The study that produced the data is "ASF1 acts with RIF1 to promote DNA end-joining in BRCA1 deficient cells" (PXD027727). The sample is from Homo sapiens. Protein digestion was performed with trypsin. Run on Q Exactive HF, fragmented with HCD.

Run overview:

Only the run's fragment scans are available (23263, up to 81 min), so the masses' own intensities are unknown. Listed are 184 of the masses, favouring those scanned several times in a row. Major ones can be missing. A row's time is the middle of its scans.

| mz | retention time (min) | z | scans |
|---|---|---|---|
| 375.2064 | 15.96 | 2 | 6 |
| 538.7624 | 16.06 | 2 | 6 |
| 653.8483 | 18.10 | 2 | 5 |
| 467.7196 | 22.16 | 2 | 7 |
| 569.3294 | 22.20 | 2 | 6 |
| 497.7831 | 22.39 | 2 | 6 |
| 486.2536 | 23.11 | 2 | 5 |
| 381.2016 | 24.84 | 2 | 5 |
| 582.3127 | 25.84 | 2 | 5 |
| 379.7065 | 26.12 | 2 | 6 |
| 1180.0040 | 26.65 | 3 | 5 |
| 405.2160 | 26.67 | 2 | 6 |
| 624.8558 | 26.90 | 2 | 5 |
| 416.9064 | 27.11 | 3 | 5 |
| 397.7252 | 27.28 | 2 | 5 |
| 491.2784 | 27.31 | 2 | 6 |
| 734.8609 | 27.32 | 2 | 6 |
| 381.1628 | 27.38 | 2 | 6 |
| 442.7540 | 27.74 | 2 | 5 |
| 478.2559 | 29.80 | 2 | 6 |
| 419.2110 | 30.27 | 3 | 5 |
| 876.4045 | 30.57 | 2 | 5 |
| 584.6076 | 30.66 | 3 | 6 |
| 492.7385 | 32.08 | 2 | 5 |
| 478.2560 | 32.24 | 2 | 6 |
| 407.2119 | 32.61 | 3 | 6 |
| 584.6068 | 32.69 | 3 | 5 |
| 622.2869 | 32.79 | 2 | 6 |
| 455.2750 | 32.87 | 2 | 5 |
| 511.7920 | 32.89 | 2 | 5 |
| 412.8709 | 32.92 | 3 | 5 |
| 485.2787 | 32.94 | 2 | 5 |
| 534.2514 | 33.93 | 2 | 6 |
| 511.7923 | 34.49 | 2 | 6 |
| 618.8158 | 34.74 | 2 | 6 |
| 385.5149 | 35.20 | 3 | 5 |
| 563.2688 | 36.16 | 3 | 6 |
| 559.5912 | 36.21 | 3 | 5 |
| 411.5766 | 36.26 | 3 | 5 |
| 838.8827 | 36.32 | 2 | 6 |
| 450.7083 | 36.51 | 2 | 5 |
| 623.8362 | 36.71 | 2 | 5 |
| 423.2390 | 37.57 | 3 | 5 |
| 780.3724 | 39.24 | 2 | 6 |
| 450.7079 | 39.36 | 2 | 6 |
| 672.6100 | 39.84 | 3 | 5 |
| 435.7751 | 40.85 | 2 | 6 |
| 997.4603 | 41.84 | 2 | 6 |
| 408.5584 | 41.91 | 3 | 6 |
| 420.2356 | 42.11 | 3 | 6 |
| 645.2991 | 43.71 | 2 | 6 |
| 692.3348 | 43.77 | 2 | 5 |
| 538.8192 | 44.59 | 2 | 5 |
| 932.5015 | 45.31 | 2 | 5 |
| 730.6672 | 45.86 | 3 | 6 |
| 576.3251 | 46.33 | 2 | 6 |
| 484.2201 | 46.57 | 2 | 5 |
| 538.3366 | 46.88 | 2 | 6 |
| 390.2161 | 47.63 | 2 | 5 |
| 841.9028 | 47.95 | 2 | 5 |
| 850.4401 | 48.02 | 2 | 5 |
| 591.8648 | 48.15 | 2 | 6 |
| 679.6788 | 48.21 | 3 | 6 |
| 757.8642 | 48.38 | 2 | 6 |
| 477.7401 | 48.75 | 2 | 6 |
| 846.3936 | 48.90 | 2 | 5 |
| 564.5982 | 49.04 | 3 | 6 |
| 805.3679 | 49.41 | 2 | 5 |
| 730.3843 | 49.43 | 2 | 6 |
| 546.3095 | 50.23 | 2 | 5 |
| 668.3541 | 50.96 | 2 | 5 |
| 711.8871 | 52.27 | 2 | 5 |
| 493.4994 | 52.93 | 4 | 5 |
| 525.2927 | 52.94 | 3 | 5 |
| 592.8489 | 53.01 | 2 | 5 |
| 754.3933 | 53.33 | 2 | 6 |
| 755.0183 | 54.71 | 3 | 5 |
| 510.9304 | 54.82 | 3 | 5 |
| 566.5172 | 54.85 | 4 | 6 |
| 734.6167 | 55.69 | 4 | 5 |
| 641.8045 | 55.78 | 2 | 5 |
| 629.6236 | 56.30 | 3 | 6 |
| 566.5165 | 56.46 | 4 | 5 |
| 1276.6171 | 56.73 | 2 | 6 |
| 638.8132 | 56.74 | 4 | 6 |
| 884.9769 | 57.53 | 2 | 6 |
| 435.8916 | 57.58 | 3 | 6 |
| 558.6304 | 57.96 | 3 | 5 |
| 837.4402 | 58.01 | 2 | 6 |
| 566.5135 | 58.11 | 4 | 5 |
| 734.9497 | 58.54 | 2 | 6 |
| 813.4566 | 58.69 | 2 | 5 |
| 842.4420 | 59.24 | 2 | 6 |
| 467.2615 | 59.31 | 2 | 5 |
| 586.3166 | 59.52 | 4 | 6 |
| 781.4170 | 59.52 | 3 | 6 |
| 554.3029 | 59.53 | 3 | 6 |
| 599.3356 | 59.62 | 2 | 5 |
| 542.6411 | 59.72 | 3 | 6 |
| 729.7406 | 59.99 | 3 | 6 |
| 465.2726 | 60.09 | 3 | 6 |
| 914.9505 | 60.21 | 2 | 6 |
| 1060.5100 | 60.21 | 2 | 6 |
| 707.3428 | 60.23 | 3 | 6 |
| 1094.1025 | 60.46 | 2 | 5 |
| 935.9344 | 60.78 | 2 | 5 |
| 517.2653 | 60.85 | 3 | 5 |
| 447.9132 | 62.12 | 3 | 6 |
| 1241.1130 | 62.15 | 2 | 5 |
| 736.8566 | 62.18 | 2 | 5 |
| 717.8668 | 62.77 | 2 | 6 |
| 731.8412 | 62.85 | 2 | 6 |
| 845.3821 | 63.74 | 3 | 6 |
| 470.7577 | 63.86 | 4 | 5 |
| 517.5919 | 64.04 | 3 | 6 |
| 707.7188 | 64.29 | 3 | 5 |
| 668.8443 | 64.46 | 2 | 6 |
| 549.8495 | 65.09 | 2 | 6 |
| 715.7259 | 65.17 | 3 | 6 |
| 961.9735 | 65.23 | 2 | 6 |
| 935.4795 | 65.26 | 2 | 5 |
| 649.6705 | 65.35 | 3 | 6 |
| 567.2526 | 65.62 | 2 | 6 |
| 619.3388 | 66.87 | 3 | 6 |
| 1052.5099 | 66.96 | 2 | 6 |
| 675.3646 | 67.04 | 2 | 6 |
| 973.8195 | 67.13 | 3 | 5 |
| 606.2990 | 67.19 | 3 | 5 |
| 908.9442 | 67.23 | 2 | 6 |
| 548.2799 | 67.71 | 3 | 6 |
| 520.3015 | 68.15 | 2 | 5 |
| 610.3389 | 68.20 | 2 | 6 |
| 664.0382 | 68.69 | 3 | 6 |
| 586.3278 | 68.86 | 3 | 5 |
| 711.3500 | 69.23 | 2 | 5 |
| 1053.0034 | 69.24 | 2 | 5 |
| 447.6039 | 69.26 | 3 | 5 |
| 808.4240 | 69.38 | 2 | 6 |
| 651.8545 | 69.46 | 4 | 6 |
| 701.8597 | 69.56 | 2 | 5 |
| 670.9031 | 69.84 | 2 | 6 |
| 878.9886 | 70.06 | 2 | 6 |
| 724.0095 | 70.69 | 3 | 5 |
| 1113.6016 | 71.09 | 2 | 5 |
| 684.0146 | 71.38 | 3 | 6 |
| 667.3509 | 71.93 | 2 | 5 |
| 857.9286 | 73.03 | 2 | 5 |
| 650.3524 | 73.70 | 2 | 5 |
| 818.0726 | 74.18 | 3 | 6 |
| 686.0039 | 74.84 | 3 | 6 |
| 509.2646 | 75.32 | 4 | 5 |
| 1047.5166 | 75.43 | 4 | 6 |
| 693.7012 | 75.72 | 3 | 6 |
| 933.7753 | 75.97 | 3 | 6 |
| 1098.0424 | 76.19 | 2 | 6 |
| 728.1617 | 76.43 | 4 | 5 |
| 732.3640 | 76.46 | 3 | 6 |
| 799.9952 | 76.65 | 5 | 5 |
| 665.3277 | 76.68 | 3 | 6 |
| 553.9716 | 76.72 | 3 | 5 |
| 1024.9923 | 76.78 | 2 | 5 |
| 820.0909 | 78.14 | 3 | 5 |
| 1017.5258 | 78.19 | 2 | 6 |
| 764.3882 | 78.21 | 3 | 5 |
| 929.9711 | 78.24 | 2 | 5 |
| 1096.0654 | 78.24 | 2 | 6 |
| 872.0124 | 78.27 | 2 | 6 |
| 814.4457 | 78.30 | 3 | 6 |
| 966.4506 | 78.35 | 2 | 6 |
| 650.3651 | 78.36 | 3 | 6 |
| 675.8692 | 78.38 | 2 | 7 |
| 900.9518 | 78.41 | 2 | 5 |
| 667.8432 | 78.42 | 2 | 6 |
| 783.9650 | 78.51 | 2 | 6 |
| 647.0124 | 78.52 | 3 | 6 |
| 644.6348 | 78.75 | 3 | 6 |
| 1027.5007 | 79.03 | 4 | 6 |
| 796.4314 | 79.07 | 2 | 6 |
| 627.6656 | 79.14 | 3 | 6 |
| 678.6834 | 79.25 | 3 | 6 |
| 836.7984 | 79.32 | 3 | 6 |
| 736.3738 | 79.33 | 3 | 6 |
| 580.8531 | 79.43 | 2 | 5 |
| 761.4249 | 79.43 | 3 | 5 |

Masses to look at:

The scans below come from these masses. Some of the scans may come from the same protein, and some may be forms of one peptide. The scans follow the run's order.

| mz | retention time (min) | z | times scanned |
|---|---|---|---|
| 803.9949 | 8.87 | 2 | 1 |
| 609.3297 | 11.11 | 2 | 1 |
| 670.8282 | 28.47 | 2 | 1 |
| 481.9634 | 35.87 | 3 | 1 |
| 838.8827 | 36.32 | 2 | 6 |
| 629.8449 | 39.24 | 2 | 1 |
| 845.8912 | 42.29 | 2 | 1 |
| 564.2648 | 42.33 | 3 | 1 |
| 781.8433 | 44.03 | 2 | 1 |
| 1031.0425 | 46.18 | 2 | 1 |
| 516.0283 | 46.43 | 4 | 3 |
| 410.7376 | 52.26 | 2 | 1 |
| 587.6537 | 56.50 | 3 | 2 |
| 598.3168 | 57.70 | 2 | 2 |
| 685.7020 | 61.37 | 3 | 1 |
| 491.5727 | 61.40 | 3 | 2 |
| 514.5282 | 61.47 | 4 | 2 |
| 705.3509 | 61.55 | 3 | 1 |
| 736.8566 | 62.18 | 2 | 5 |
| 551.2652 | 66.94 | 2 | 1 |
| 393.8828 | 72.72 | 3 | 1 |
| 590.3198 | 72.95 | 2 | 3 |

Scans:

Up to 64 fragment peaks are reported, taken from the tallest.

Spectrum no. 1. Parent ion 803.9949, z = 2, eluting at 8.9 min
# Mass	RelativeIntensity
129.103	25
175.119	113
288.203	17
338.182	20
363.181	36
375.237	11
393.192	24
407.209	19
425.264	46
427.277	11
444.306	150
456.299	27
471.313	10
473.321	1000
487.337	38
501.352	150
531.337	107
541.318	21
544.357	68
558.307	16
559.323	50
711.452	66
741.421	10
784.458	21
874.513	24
Proposed peptide: no confident match

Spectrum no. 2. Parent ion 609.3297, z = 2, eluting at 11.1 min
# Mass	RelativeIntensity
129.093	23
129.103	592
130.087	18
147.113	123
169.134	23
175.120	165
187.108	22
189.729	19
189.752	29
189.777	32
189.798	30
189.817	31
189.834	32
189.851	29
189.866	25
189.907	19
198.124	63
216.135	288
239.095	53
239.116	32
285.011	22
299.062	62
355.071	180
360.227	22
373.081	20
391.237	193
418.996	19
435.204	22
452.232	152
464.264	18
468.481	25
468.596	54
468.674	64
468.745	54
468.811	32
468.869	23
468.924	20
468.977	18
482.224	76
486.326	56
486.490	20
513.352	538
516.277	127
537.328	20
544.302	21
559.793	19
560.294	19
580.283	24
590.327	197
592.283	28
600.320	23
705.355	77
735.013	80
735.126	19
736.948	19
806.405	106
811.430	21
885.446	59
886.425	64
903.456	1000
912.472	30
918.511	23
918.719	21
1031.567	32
Proposed peptide: VSKPTDSKAER [99%]
From: Aspartate--tRNA ligase, mitochondrial (DARS2, Q6PI48)
Ion assignments:
903.456	y8
590.327	y5
175.120	y1
452.232	y8++
516.277	y9++
806.405	y7
705.355	y6
886.425	y8-NH3
885.446	y8-H2O
600.320	parent-H2O++
187.108	b2
560.294	y10++ isotope
559.793	y10++

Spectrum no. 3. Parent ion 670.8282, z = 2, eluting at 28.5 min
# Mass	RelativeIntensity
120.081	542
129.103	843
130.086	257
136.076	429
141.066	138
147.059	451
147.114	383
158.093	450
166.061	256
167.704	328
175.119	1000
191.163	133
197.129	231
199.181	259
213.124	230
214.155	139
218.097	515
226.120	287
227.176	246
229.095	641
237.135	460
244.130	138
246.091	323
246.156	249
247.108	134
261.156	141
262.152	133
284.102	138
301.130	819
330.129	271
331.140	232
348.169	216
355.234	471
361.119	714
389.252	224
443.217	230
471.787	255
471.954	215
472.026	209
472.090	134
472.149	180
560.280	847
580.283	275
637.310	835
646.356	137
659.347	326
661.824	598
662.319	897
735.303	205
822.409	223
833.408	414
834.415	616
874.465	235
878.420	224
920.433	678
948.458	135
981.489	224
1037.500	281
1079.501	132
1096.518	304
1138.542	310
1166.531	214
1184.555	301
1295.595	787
Proposed peptide: MDKVC[+71.0371]AVFGGSR [45%]; or RM[+15.9949]NTGEKTTMR [10%]
The fragments do not clearly separate these candidates.
From: 3-oxoacyl-[acyl-carrier-protein] reductase (CBR4, Q8N4T8), if the peptide is right
Ion assignments (best match):
175.119	y1
662.319	parent-NH3++
661.824	parent-H2O++
120.081	imm. F
158.093	y1-NH3
1138.542	a11
1166.531	b11
948.458	y9-H2O
262.152	y2
1079.501	b10

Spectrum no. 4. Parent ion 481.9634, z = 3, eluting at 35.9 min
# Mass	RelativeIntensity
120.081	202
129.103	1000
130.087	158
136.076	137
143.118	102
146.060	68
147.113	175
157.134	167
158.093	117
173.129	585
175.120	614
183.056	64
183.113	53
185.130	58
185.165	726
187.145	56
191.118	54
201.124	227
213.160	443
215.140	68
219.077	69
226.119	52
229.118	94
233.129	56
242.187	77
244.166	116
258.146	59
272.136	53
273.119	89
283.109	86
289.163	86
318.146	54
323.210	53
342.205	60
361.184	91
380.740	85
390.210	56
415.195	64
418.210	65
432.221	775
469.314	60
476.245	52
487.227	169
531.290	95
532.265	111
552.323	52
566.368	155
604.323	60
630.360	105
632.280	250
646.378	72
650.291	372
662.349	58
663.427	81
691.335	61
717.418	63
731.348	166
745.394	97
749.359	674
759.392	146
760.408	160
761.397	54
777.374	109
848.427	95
Proposed peptide: no peptide assigned

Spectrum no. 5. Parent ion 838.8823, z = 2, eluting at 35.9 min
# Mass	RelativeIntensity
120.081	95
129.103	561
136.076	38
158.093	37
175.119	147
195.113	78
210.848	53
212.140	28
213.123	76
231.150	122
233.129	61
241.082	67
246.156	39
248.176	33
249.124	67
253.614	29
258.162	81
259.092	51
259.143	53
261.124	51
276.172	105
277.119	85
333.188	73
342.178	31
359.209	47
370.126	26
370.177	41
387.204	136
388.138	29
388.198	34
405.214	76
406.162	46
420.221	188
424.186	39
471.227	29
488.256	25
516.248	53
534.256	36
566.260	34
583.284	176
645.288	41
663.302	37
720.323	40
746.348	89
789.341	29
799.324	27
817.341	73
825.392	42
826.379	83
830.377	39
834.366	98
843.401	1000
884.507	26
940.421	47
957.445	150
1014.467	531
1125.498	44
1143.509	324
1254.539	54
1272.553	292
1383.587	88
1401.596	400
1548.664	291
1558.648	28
Proposed peptide: KFEEEGNPYYSSAR [99%]
From: Methylcrotonoyl-CoA carboxylase beta chain, mitochondrial (MCCC2, Q9HCC0)
Ion assignments:
843.401	y7
1014.467	y9
1401.596	y12
1143.509	y10
1272.553	y11
1548.664	y13
420.221	y4
583.284	y5
957.445	y8
175.119	y1
387.204	b3-H2O
276.172	b2
834.366	b7
120.081	imm. F
746.348	y6
1383.587	y12-H2O
277.119	int(FE)
826.379	y7-NH3
258.162	b2-H2O
405.214	b3
333.188	y3
817.341	b7-NH3
249.124	int(FE-CO)
241.082	int(EE-H2O)
233.129	int(PY-CO)
1254.539	y11-H2O
516.248	b4-H2O
259.143	b2-NH3
261.124	int(PY)
259.092	int(EE)
940.421	y8-NH3
406.162	int(FEE)
1125.498	y10-H2O
825.392	y7-H2O
645.288	b5-H2O
720.323	b6
246.156	y2
424.186	int(PYY)
830.377	parent-NH3++
136.076	imm. Y
663.302	b5
158.093	y1-NH3
534.256	b4
566.260	y5-NH3
248.176	a2
388.138	int(EEE)
370.126	int(EEE-H2O)

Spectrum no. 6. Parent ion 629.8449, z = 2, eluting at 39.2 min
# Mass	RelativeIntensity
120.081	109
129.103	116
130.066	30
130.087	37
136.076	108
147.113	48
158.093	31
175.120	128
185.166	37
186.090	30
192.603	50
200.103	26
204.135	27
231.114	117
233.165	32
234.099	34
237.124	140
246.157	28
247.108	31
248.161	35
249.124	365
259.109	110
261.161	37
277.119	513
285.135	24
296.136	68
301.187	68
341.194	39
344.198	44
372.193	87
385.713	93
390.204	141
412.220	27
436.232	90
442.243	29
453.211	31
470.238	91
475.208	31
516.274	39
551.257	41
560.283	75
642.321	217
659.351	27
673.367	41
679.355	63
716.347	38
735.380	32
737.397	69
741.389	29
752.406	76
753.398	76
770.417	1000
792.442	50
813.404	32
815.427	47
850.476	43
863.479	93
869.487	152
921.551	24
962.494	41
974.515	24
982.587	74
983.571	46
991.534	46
Proposed peptide: EFLVPSREPGK [99%]
From: Aspartate--tRNA ligase, mitochondrial (DARS2, Q6PI48)
Ion assignments:
770.417	y7
277.119	b2
249.124	a2
869.487	y8
390.204	b3
129.103	y1-H2O
259.109	b2-H2O
120.081	imm. F
385.713	y7++
470.238	int(PSRE)
372.193	b3-H2O
753.398	y7-NH3
752.406	y7-H2O
301.187	y3
147.113	y1
341.194	int(PSR)
130.087	y1-NH3
261.161	int(FL)
233.165	int(FL-CO)
412.220	y4-H2O
204.135	y2

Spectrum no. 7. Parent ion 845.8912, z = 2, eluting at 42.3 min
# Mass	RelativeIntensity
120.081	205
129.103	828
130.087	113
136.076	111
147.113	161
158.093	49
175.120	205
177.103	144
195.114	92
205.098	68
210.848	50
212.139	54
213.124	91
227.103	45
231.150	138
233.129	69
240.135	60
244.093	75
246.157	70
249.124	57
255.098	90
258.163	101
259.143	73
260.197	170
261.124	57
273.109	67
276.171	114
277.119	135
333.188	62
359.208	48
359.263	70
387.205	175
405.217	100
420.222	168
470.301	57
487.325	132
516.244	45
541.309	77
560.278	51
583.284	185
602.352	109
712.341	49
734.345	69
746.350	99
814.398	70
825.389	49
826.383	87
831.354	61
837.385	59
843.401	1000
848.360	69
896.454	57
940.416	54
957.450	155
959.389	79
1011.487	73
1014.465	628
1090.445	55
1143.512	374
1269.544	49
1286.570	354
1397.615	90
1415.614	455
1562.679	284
Compared with scan 5, this peptide measures about 14.02 Da heavier. Recurring here: scan 5's y3, y4, y5, y6, y7, y8, y9 and y10. Shifted by that mass: scan 5's b6 to 734.345, y11 to 1286.570, y12 to 1415.614, y13 to 1562.679.
Proposed peptide: KFEE[Methyl]EGNPYYSSAR [85%]
From: Methylcrotonoyl-CoA carboxylase beta chain, mitochondrial (MCCC2, Q9HCC0)
Ion assignments:
843.401	y7
1014.465	y9
1415.614	y12
1143.512	y10
1286.570	y11
1562.679	y13
175.120	y1
120.081	imm. F
583.284	y5
387.205	b3-H2O
420.222	y4
957.450	y8
277.119	int(FE)
276.171	b2
136.076	imm. Y
258.163	b2-H2O
405.217	b3
746.350	y6
255.098	int(EE[Methyl]-H2O)
1397.615	y12-H2O
826.383	y7-NH3
259.143	b2-NH3
246.157	y2
233.129	int(PY-CO)
734.345	b6
273.109	int(EE[Methyl])
333.188	y3
831.354	b7-NH3
837.385	parent-NH3++
261.124	int(PY)
249.124	int(FE-CO)
940.416	y8-NH3
1269.544	y11-NH3
825.389	y7-H2O
158.093	y1-NH3

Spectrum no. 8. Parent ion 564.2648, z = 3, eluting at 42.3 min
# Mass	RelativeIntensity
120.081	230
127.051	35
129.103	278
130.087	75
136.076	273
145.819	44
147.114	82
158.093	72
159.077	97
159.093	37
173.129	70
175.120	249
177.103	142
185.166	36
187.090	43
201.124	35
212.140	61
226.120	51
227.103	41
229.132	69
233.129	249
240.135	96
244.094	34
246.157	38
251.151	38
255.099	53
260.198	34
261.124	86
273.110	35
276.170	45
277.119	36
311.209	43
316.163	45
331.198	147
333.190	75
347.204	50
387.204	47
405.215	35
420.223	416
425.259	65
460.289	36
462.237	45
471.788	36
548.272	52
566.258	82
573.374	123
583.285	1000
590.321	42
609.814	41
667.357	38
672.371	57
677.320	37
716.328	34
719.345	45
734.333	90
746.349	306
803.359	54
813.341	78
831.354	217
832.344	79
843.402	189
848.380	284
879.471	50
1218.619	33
The same neutral mass as scan 7, at another charge and at about the same time. The peaks in common include scan 7's b6, y1, y2, y3, y4, y5, y6 and y7.
Proposed peptide: KFEE[Methyl]EGNPYYSSAR [80%]; or KFEEE[Methyl]GNPYYSSAR [5%]
Same sequence; the site is what is uncertain.
From: Methylcrotonoyl-CoA carboxylase beta chain, mitochondrial (MCCC2, Q9HCC0)
Ion assignments (best match):
583.285	y5
420.223	y4
746.349	y6
848.380	b7
136.076	imm. Y
175.120	y1
233.129	int(PY-CO)
120.081	imm. F
831.354	b7-NH3
843.402	y7
159.077	int(SA)
734.333	b6
261.124	int(PY)
566.258	y5-NH3
333.190	y3
158.093	y1-NH3
229.132	y2-NH3
255.099	int(EE[Methyl]-H2O)
548.272	b4
387.204	b3-H2O
276.170	b2
316.163	y3-NH3
246.157	y2
677.320	b5
277.119	int(FE)
273.110	int(EE[Methyl])
405.215	b3
716.328	b6-H2O

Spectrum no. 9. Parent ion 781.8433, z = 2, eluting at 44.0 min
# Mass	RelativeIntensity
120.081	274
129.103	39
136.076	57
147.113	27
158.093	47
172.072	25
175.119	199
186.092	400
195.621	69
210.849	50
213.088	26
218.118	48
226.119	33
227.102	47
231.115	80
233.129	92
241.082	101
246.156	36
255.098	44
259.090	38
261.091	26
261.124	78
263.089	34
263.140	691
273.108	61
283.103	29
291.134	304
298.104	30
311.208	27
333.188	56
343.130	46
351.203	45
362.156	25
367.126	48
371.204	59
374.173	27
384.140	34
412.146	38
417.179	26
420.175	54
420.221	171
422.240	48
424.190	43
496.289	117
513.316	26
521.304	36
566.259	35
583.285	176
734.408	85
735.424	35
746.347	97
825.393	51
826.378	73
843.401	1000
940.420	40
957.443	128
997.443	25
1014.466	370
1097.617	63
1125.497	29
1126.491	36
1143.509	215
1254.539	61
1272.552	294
Compared with scan 7, this peptide measures about 128.10 Da lighter. The peaks in common include scan 7's y3, y4, y5, y6, y7, y8, y9 and y10.
Proposed peptide: FE[Methyl]EEGNPYYSSAR [90%]
From: Methylcrotonoyl-CoA carboxylase beta chain, mitochondrial (MCCC2, Q9HCC0)
Ion assignments:
843.401	y7
263.140	a2
1014.466	y9
291.134	b2
1272.552	y11
120.081	imm. F
1143.509	y10
175.119	y1
583.285	y5
420.221	y4
957.443	y8
241.082	int(EE-H2O)
746.347	y6
233.129	int(PY-CO)
261.124	int(PY)
826.378	y7-NH3
1254.539	y11-H2O
273.108	int(E[Methyl]E)
136.076	imm. Y
333.188	y3
420.175	b3
825.393	y7-H2O
158.093	y1-NH3
255.098	int(E[Methyl]E-H2O)
424.190	int(PYY)
940.420	y8-NH3
259.090	int(EE)
246.156	y2
1126.491	y10-NH3
566.259	y5-NH3
1125.497	y10-H2O
997.443	y9-NH3
172.072	int(GN)

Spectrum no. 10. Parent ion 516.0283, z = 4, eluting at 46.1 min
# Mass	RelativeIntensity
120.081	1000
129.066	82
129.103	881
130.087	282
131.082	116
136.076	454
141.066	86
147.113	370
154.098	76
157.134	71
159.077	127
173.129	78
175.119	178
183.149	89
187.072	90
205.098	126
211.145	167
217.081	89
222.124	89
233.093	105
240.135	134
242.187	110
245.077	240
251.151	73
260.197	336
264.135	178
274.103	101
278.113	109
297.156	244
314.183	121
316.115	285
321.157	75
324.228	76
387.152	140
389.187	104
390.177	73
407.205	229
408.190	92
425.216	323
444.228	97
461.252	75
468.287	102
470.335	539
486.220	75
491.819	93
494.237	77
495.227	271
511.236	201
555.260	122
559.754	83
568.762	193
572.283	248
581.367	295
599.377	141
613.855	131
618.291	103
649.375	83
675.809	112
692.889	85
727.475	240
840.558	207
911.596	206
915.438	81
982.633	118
Proposed peptide: EGKQFSSADEAALKEPIIK [99%]
From: Methylcrotonoyl-CoA carboxylase beta chain, mitochondrial (MCCC2, Q9HCC0)
Ion assignments:
120.081	imm. F
129.103	y1-H2O
470.335	y4
147.113	y1
260.197	y2
425.216	b4-H2O
581.367	y5-H2O
316.115	int(ADE)
130.087	y1-NH3
572.283	b5-H2O
297.156	b3-H2O
245.077	int(DE)
727.475	y6
840.558	y7
911.596	y8
211.145	int(PI)
599.377	y5
387.152	int(ADEA)
613.855	y11++
159.077	a2
314.183	int(GKQ)
982.633	y9
242.187	y2-H2O
468.287	int(LKEP)
274.103	int(SAD)
491.819	y9++
187.072	b2
217.081	int(DE-CO)
183.149	int(PI-CO)
692.889	y13++
649.375	y12++
324.228	int(PII)
461.252	int(GKQF)

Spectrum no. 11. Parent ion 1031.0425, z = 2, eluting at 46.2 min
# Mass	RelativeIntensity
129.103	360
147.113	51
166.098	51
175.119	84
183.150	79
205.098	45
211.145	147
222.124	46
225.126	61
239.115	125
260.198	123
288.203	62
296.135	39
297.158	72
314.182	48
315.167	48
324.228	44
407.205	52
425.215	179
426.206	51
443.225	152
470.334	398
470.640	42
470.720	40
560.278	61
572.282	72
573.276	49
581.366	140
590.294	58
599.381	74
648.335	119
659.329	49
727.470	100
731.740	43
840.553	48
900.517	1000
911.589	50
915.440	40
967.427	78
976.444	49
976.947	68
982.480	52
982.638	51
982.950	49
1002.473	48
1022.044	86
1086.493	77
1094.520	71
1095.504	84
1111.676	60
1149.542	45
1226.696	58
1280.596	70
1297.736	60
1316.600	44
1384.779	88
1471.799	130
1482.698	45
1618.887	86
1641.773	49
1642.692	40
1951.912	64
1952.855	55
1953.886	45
Same neutral mass as scan 10, in a different charge state and at about the same time. Shared peaks include scan 10's y1, y2, y4, y5, y6, y7, y8 and y9.
Proposed peptide: EGKQFSSADEAALKEPIIK [90%]
From: Methylcrotonoyl-CoA carboxylase beta chain, mitochondrial (MCCC2, Q9HCC0)
Ion assignments:
470.334	y4
129.103	y1-H2O
425.215	b4-H2O
443.225	b4
581.366	y5-H2O
1471.799	y14
260.198	y2
727.470	y6
1384.779	y13
1022.044	parent-H2O++
1618.887	y15
599.381	y5
572.282	b5-H2O
297.158	b3-H2O
1297.736	y12
1111.676	y10
1226.696	y11
590.294	b5
147.113	y1
982.638	y9
911.589	y8
573.276	b5-NH3
840.553	y7
314.182	int(GKQ)
315.167	b3
324.228	int(PII)
1316.600	b13-H2O

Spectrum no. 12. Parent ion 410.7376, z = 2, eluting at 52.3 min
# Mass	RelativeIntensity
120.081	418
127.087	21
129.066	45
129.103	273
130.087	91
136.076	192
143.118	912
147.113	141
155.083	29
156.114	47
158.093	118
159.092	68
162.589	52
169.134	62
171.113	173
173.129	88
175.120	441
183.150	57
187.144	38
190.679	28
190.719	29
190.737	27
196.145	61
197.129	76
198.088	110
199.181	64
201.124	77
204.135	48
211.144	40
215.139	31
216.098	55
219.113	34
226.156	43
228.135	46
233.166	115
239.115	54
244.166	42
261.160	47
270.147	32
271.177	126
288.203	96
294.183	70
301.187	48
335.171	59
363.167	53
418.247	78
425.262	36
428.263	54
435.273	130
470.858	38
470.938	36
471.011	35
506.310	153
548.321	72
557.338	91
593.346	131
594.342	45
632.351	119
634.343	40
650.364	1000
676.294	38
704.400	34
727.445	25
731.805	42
Proposed peptide: GLGSAFLR [99%]
From: Mitochondrial ribosome-associated GTPase 2 (MTG2, Q9H4K7)
Ion assignments:
650.364	y6
143.118	a2
175.120	y1
120.081	imm. F
171.113	b2
506.310	y4
593.346	y5
435.273	y3
271.177	y2-NH3
632.351	y6-H2O
158.093	y1-NH3
233.166	int(FL-CO)
198.088	int(GSA-H2O)
288.203	y2
418.247	y3-NH3
216.098	int(GSA)
363.167	int(GSAF)
261.160	int(FL)
228.135	b3
219.113	int(AF)

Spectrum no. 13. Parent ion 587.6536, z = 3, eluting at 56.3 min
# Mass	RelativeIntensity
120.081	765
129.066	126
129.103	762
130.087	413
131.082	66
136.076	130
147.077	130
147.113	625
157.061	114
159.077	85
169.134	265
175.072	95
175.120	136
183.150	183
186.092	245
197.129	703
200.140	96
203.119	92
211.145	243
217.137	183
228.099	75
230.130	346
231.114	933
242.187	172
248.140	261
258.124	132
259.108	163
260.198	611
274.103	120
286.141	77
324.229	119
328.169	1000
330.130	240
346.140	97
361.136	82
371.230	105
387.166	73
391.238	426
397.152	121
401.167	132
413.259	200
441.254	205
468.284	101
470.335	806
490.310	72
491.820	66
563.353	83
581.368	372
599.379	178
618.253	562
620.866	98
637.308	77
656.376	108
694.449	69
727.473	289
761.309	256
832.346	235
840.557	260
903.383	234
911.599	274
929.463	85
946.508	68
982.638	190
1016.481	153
Against scan 11, this peptide measures about 300.13 Da lighter. Recurring here: that scan's y1, y2, y4, y5, y6, y7, y8 and y9.
Proposed peptide: QFSSADE[Methyl]AALKEPIIK [90%]
From: Methylcrotonoyl-CoA carboxylase beta chain, mitochondrial (MCCC2, Q9HCC0)
Ion assignments:
470.335	y4
120.081	imm. F
129.103	y1-H2O
147.113	y1
260.198	y2
618.253	b6-H2O
130.087	y1-NH3
581.368	y5-H2O
727.473	y6
911.599	y8
248.140	a2
840.557	y7
761.309	b7-H2O
211.145	int(PI)
330.130	int(ADE[Methyl])
832.346	b8-H2O
903.383	b9-H2O
982.638	y9
183.150	int(PI-CO)
599.379	y5
242.187	y2-H2O
259.108	b2-NH3
1016.481	b10-H2O
258.124	b2-H2O
401.167	int(ADE[Methyl]A)
147.077	int(SS-CO)
274.103	int(SAD)
324.229	int(PII)
157.061	int(SS-H2O)
656.376	y12++
371.230	int(LKE)
468.284	int(LKEP)
620.866	y11++
346.140	b3-NH3
175.072	int(SS)
159.077	int(SA)
563.353	y10++
361.136	int(SSAD)
286.141	int(E[Methyl]AA)
637.308	b12-H2O++
131.082	int(SA-CO)
491.820	y9++

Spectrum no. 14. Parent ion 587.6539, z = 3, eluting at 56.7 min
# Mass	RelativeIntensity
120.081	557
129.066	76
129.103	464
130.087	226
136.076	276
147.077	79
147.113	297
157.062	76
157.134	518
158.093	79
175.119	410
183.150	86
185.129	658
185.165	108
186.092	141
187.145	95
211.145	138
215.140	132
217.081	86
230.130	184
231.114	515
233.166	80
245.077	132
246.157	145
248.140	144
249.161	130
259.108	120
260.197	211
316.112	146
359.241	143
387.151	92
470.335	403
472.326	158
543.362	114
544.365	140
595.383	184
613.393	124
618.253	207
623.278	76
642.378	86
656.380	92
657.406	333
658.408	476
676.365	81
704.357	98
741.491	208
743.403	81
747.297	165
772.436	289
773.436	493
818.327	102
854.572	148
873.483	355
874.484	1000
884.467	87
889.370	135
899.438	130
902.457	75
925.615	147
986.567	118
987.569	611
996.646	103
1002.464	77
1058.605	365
Same precursor as scan 13 and at about the same time. A modification may sit on another residue here, which would move the fragments between the two sites. The peaks in common include that scan's y1, y2, y4 and y12++.
Proposed peptide: QFSSADEAALKE[Methyl]PIIK [90%]
From: Methylcrotonoyl-CoA carboxylase beta chain, mitochondrial (MCCC2, Q9HCC0)
Ion assignments:
120.081	imm. F
129.103	y1-H2O
470.335	y4
147.113	y1
130.087	y1-NH3
260.197	y2
741.491	y6
618.253	b6-H2O
595.383	y5-H2O
747.297	b7-H2O
854.572	y7
925.615	y8
316.112	int(ADE)
248.140	a2
889.370	b9-H2O
613.393	y5
259.108	b2-NH3
996.646	y9
818.327	b8-H2O
187.145	y3++
387.151	int(ADEA)
656.380	y12++
1002.464	b10-H2O

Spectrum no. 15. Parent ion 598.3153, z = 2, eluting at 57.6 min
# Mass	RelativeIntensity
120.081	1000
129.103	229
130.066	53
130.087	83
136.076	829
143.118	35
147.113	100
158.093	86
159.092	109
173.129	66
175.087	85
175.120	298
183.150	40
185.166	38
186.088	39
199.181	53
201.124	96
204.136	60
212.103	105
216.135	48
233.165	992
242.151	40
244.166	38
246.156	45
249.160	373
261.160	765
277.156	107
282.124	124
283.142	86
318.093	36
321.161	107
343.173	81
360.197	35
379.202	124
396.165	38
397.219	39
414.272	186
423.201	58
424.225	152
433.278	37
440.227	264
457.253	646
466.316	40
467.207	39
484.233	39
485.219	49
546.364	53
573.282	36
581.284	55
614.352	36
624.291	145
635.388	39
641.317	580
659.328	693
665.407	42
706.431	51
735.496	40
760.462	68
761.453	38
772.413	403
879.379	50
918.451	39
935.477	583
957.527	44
Proposed peptide: FLYIW[Oxidation]PNAR [75%]
From: Methylcrotonoyl-CoA carboxylase beta chain, mitochondrial (MCCC2, Q9HCC0), if the peptide is right
Ion assignments:
120.081	imm. F
233.165	a2
136.076	imm. Y
261.160	b2
659.328	y5
457.253	y4
935.477	y7
772.413	y6
249.160	int(LY-CO)
175.120	y1
440.227	y4-NH3
424.225	b3
159.092	imm. W
277.156	int(LY)
212.103	int(PN)
283.142	int(PNA)
158.093	y1-NH3
343.173	y3-NH3
485.219	int(W[Oxidation]PNA)
246.156	y2
186.088	int(NA)
918.451	y7-NH3
360.197	y3

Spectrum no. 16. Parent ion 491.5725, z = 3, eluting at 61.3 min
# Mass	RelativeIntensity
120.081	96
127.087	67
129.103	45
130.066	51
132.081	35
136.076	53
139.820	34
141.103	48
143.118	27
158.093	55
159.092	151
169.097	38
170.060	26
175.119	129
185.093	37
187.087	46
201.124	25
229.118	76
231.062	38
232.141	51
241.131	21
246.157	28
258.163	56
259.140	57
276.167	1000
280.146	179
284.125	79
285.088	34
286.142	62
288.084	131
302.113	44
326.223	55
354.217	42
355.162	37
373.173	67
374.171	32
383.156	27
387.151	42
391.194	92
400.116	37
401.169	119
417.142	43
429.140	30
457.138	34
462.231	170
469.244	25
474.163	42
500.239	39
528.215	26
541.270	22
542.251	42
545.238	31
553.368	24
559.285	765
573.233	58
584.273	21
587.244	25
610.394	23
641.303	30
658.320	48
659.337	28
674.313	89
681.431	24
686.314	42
Proposed peptide: VWDDGIIDPADTR [99%]
From: Methylcrotonoyl-CoA carboxylase beta chain, mitochondrial (MCCC2, Q9HCC0)
Ion assignments:
276.167	y2
559.285	y5
280.146	y5++
462.231	y4
159.092	imm. W
288.084	int(DDG)
175.119	y1
401.169	int(DDGI)
391.194	y3
674.313	y6
284.125	int(DPA)
229.118	int(ID)
286.142	int(DGI)
573.233	b5
259.140	y2-NH3
258.163	a2
158.093	y1-NH3
658.320	a6
141.103	int(PA-CO)
302.113	int(WD)
417.142	int(WDD)
474.163	int(WDDG)
686.314	b6
231.062	int(DD)
169.097	int(PA)
374.171	y3-NH3
545.238	a5
201.124	int(ID-CO)
541.270	y5-H2O

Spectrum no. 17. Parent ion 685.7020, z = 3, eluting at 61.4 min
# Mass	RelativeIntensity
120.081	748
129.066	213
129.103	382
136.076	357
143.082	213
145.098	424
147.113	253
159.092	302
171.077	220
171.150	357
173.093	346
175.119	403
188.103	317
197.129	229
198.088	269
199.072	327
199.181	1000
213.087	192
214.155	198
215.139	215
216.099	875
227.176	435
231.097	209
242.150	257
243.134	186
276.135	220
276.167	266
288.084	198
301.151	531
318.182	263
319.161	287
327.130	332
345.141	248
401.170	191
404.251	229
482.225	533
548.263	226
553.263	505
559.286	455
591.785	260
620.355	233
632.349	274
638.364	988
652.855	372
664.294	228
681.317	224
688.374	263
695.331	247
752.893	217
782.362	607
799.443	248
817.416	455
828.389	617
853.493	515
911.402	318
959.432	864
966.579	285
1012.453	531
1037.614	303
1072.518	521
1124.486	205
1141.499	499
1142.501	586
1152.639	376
Proposed peptide: NTEIGFLQDALSKPHGTVK [99%]
From: Aspartate--tRNA ligase, mitochondrial (DARS2, Q6PI48)
Ion assignments:
638.364	y6
216.099	b2
120.081	imm. F
853.493	y8
817.416	b15-H2O++
129.103	y1-H2O
1152.639	y11
327.130	b3-H2O
199.072	b2-NH3
188.103	a2
1037.614	y10
966.579	y9
198.088	b2-H2O
318.182	int(IGF)
147.113	y1
345.141	b3
799.443	y15++
620.355	y6-H2O
404.251	y4
Likely co-fragmented peptide: LLETESFQMNR, charge 2, m/z 684.33; its peaks: y1 175.119, b2 227.176, y4 548.263, y5 695.331, y6 782.362, y7 911.402, y8 1012.453, y9 1141.499

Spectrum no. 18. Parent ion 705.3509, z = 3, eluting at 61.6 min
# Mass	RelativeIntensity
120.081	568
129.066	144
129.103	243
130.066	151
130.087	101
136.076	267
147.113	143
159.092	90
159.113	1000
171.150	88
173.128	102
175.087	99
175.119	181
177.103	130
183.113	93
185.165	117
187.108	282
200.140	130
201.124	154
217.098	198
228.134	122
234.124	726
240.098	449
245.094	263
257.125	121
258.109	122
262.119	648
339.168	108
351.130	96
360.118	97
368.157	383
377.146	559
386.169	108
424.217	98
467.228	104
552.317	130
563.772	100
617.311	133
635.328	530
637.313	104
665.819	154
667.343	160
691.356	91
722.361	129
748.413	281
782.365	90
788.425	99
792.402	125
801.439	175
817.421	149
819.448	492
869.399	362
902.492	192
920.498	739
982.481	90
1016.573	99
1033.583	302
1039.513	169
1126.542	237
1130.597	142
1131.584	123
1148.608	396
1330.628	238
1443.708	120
Proposed peptide: SVEQQVIGFSGLSDDKNYK [99%]
From: BAG family molecular chaperone regulator 5 (BAG5, Q9UL15)
Ion assignments:
159.113	a2
120.081	imm. F
368.157	int(EQQ-H2O)
869.399	y7
187.108	b2
136.076	imm. Y
129.103	y1-H2O
1330.628	y12
1126.542	y10
1039.513	y9
667.343	y5
665.819	y12++
147.113	y1
552.317	y4
722.361	y13++
1443.708	y13
386.169	int(EQQ)
637.313	y11++
130.087	y1-NH3
563.772	y10++
424.217	y3
982.481	y8
782.365	y6

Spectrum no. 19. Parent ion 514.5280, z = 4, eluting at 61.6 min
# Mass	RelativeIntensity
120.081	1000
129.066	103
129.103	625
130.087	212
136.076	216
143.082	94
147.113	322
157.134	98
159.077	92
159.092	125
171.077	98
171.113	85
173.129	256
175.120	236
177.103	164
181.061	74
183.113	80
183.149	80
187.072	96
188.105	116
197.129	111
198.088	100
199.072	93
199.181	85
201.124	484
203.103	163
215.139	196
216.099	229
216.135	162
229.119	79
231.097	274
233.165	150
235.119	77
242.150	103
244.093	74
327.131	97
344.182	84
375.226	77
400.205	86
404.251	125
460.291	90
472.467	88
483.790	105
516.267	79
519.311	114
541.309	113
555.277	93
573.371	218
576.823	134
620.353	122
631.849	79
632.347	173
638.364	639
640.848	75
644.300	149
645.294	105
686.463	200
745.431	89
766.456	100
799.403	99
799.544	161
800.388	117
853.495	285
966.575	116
The same neutral mass as scan 17, at another charge and at about the same time. Shared peaks include that scan's b2, y1, y4, y6, y8 and y9.
Proposed peptide: NTEIGFLQDALSKPHGTVK [99%]
From: Aspartate--tRNA ligase, mitochondrial (DARS2, Q6PI48)
Ion assignments:
120.081	imm. F
638.364	y6
129.103	y1-H2O
201.124	int(LS)
147.113	y1
853.495	y8
231.097	int(TE)
173.129	int(LS-CO)
216.099	b2
130.087	y1-NH3
632.347	y12-NH3++
203.103	int(TE-CO)
216.135	int(SK)
644.300	b6-H2O
576.823	y11++
404.251	y4
620.353	y6-H2O
188.105	a2
966.575	y9
519.311	y10++
541.309	y5
645.294	b6-NH3
483.790	y9++
242.150	int(LQ)
198.088	b2-H2O
766.456	y7
327.131	b3-H2O
187.072	int(DA)
199.072	b2-NH3
159.077	int(GT)
171.113	int(IG)
344.182	int(TEI)
183.113	int(LS-H2O)
631.849	y12-H2O++
235.119	int(PH)
640.848	y12++
244.093	int(QD)

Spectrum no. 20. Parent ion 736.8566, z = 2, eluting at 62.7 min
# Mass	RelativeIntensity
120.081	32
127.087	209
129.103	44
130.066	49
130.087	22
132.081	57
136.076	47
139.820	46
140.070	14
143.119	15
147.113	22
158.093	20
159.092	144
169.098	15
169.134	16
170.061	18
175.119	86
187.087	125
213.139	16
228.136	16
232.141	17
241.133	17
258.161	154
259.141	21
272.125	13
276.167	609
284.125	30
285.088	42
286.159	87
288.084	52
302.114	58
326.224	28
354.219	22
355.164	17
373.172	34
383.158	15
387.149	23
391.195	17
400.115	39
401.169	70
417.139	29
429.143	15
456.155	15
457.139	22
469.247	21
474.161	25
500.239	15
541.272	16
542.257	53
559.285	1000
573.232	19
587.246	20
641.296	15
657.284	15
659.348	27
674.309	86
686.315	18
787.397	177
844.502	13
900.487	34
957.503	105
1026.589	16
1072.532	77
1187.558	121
Same neutral mass as scan 16, in a different charge state. Recurring here: scan 16's b5, b6, y1, y2, y3, y5 and y6.
Proposed peptide: VWDDGIIDPADTR [99%]
From: Methylcrotonoyl-CoA carboxylase beta chain, mitochondrial (MCCC2, Q9HCC0)
Ion assignments:
559.285	y5
276.167	y2
787.397	y7
258.161	a2
159.092	imm. W
1187.558	y11
957.503	y9
286.159	b2
175.119	y1
674.309	y6
1072.532	y10
401.169	int(DDGI)
302.114	int(WD)
542.257	y5-NH3
288.084	int(DDG)
900.487	y8
284.125	int(DPA)
417.139	int(WDD)
474.161	int(WDDG)
259.141	y2-NH3
158.093	y1-NH3
573.232	b5
686.315	b6
391.195	y3
541.272	y5-H2O
169.098	int(PA)
657.284	y6-NH3

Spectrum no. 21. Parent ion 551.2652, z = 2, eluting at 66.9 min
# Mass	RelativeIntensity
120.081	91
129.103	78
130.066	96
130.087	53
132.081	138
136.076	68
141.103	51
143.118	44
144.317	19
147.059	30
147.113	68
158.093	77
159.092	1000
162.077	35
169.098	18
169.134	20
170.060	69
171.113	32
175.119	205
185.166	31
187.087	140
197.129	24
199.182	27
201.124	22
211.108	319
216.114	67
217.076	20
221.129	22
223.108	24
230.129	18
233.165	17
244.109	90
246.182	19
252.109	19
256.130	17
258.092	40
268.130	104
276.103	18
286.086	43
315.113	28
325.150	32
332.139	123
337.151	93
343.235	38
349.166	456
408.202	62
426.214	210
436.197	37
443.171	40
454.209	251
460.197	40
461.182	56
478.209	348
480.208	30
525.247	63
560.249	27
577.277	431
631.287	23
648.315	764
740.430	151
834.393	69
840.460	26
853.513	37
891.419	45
Proposed peptide: no confident match

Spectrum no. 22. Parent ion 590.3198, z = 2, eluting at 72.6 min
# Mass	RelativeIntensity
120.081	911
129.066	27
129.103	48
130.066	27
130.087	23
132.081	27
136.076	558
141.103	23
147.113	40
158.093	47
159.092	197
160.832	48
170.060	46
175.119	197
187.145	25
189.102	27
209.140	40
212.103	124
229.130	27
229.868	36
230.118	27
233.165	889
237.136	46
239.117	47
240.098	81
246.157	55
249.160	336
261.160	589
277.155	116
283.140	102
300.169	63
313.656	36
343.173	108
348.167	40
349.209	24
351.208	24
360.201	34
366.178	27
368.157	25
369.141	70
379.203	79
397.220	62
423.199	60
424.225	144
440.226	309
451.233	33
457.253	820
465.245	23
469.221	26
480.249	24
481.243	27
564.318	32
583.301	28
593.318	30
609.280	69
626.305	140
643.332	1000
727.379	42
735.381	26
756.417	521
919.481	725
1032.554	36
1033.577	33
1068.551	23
Proposed peptide: FLYIWPNAR [99%]
From: Methylcrotonoyl-CoA carboxylase beta chain, mitochondrial (MCCC2, Q9HCC0)
Ion assignments:
643.332	y5
120.081	imm. F
233.165	a2
457.253	y4
919.481	y7
261.160	b2
136.076	imm. Y
756.417	y6
249.160	int(LY-CO)
440.226	y4-NH3
159.092	imm. W
175.119	y1
424.225	b3
626.305	y5-NH3
212.103	int(PN)
277.155	int(LY)
343.173	y3-NH3
283.140	int(PNA)
300.169	int(IW)
246.157	y2
158.093	y1-NH3
313.656	y5-NH3++
360.201	y3
229.130	y4++
469.221	int(WPNA)
Likely co-fragmented peptide: HVEVQVFGDHHGNAVYLFER, charge 4, m/z 589.04; its peaks: b2 237.136, b3 366.178, y3 451.233, b4 465.245, y4 564.318, y5 727.379, y9 1068.551

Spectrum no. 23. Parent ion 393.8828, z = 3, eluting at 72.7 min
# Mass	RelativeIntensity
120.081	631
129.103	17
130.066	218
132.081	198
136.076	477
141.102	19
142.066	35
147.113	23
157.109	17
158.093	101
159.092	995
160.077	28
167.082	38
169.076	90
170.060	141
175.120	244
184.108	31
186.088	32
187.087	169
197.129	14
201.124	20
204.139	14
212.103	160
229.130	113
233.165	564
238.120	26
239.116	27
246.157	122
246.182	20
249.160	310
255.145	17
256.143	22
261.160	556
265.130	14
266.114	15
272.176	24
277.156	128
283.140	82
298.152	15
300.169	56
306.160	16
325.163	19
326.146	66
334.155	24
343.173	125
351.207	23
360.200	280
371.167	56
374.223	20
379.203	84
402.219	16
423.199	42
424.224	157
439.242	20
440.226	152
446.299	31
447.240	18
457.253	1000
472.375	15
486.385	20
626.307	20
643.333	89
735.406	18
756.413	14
The same neutral mass as scan 22, in a different charge state and at about the same time. Shared peaks include scan 22's b3, y1, y2, y3, y4, y4++, y5 and y6.
Proposed peptide: FLYIWPNAR [99%]
From: Methylcrotonoyl-CoA carboxylase beta chain, mitochondrial (MCCC2, Q9HCC0)
Ion assignments:
457.253	y4
159.092	imm. W
120.081	imm. F
233.165	a2
261.160	b2
136.076	imm. Y
249.160	int(LY-CO)
360.200	y3
175.120	y1
212.103	int(PN)
424.224	b3
440.226	y4-NH3
277.156	int(LY)
343.173	y3-NH3
246.157	y2
229.130	y4++
158.093	y1-NH3
643.333	y5
283.140	int(PNA)
300.169	int(IW)
186.088	int(NA)
184.108	int(PN-CO)
272.176	int(IW-CO)
439.242	y4-H2O
626.307	y5-NH3
157.109	y1-H2O
756.413	y6

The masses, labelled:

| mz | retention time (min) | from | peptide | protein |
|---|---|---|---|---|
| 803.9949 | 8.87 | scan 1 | unlabelled | - |
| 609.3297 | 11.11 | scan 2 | VSKPTDSKAER | DARS2 |
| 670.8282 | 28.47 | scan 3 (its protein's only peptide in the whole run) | MDKVC[+71.0371]AVFGGSR (only a guess) | CBR4, if the peptide is right (rests on one peptide) |
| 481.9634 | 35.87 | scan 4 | unlabelled | - |
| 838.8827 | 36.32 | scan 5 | KFEEEGNPYYSSAR | MCCC2 |
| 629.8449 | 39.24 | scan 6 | EFLVPSREPGK | DARS2 |
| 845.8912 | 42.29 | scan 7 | KFEE[Methyl]EGNPYYSSAR | MCCC2 |
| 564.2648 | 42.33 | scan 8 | KFEE[Methyl]EGNPYYSSAR (site uncertain) | MCCC2 |
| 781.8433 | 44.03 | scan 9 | FE[Methyl]EEGNPYYSSAR | MCCC2 |
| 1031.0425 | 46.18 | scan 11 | EGKQFSSADEAALKEPIIK | MCCC2 |
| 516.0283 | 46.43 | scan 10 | EGKQFSSADEAALKEPIIK | MCCC2 |
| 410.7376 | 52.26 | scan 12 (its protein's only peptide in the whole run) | GLGSAFLR | MTG2 (rests on one peptide) |
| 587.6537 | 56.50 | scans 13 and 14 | QFSSADEAALKE[Methyl]PIIK | MCCC2 |
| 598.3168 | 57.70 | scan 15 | FLYIW[Oxidation]PNAR (uncertain) | MCCC2, if the peptide is right |
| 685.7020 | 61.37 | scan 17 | NTEIGFLQDALSKPHGTVK | DARS2 |
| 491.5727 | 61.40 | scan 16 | VWDDGIIDPADTR | MCCC2 |
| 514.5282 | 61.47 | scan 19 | NTEIGFLQDALSKPHGTVK | DARS2 |
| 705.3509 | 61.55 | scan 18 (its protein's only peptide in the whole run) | SVEQQVIGFSGLSDDKNYK | BAG5 (rests on one peptide) |
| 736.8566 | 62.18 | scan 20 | VWDDGIIDPADTR | MCCC2 |
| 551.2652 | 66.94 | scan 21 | unlabelled | - |
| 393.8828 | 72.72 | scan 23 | FLYIWPNAR | MCCC2 |
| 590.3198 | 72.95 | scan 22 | FLYIWPNAR | MCCC2 |

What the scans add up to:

- Scans 2, 6, 17 and 19: 3 peptides of Aspartate--tRNA ligase, mitochondrial (DARS2, Q6PI48). These scans cover residues 225-235, 350-368 and 633-643 of its 645 residues.
- Scans 5, 7, 8, 9, 10, 11, 13, 14, 16, 20, 22 and 23: 6 peptides of Methylcrotonoyl-CoA carboxylase beta chain, mitochondrial (MCCC2, Q9HCC0). These scans cover residues 461-469 and 493-538 of its 563 residues. Scan 15 may belong here too.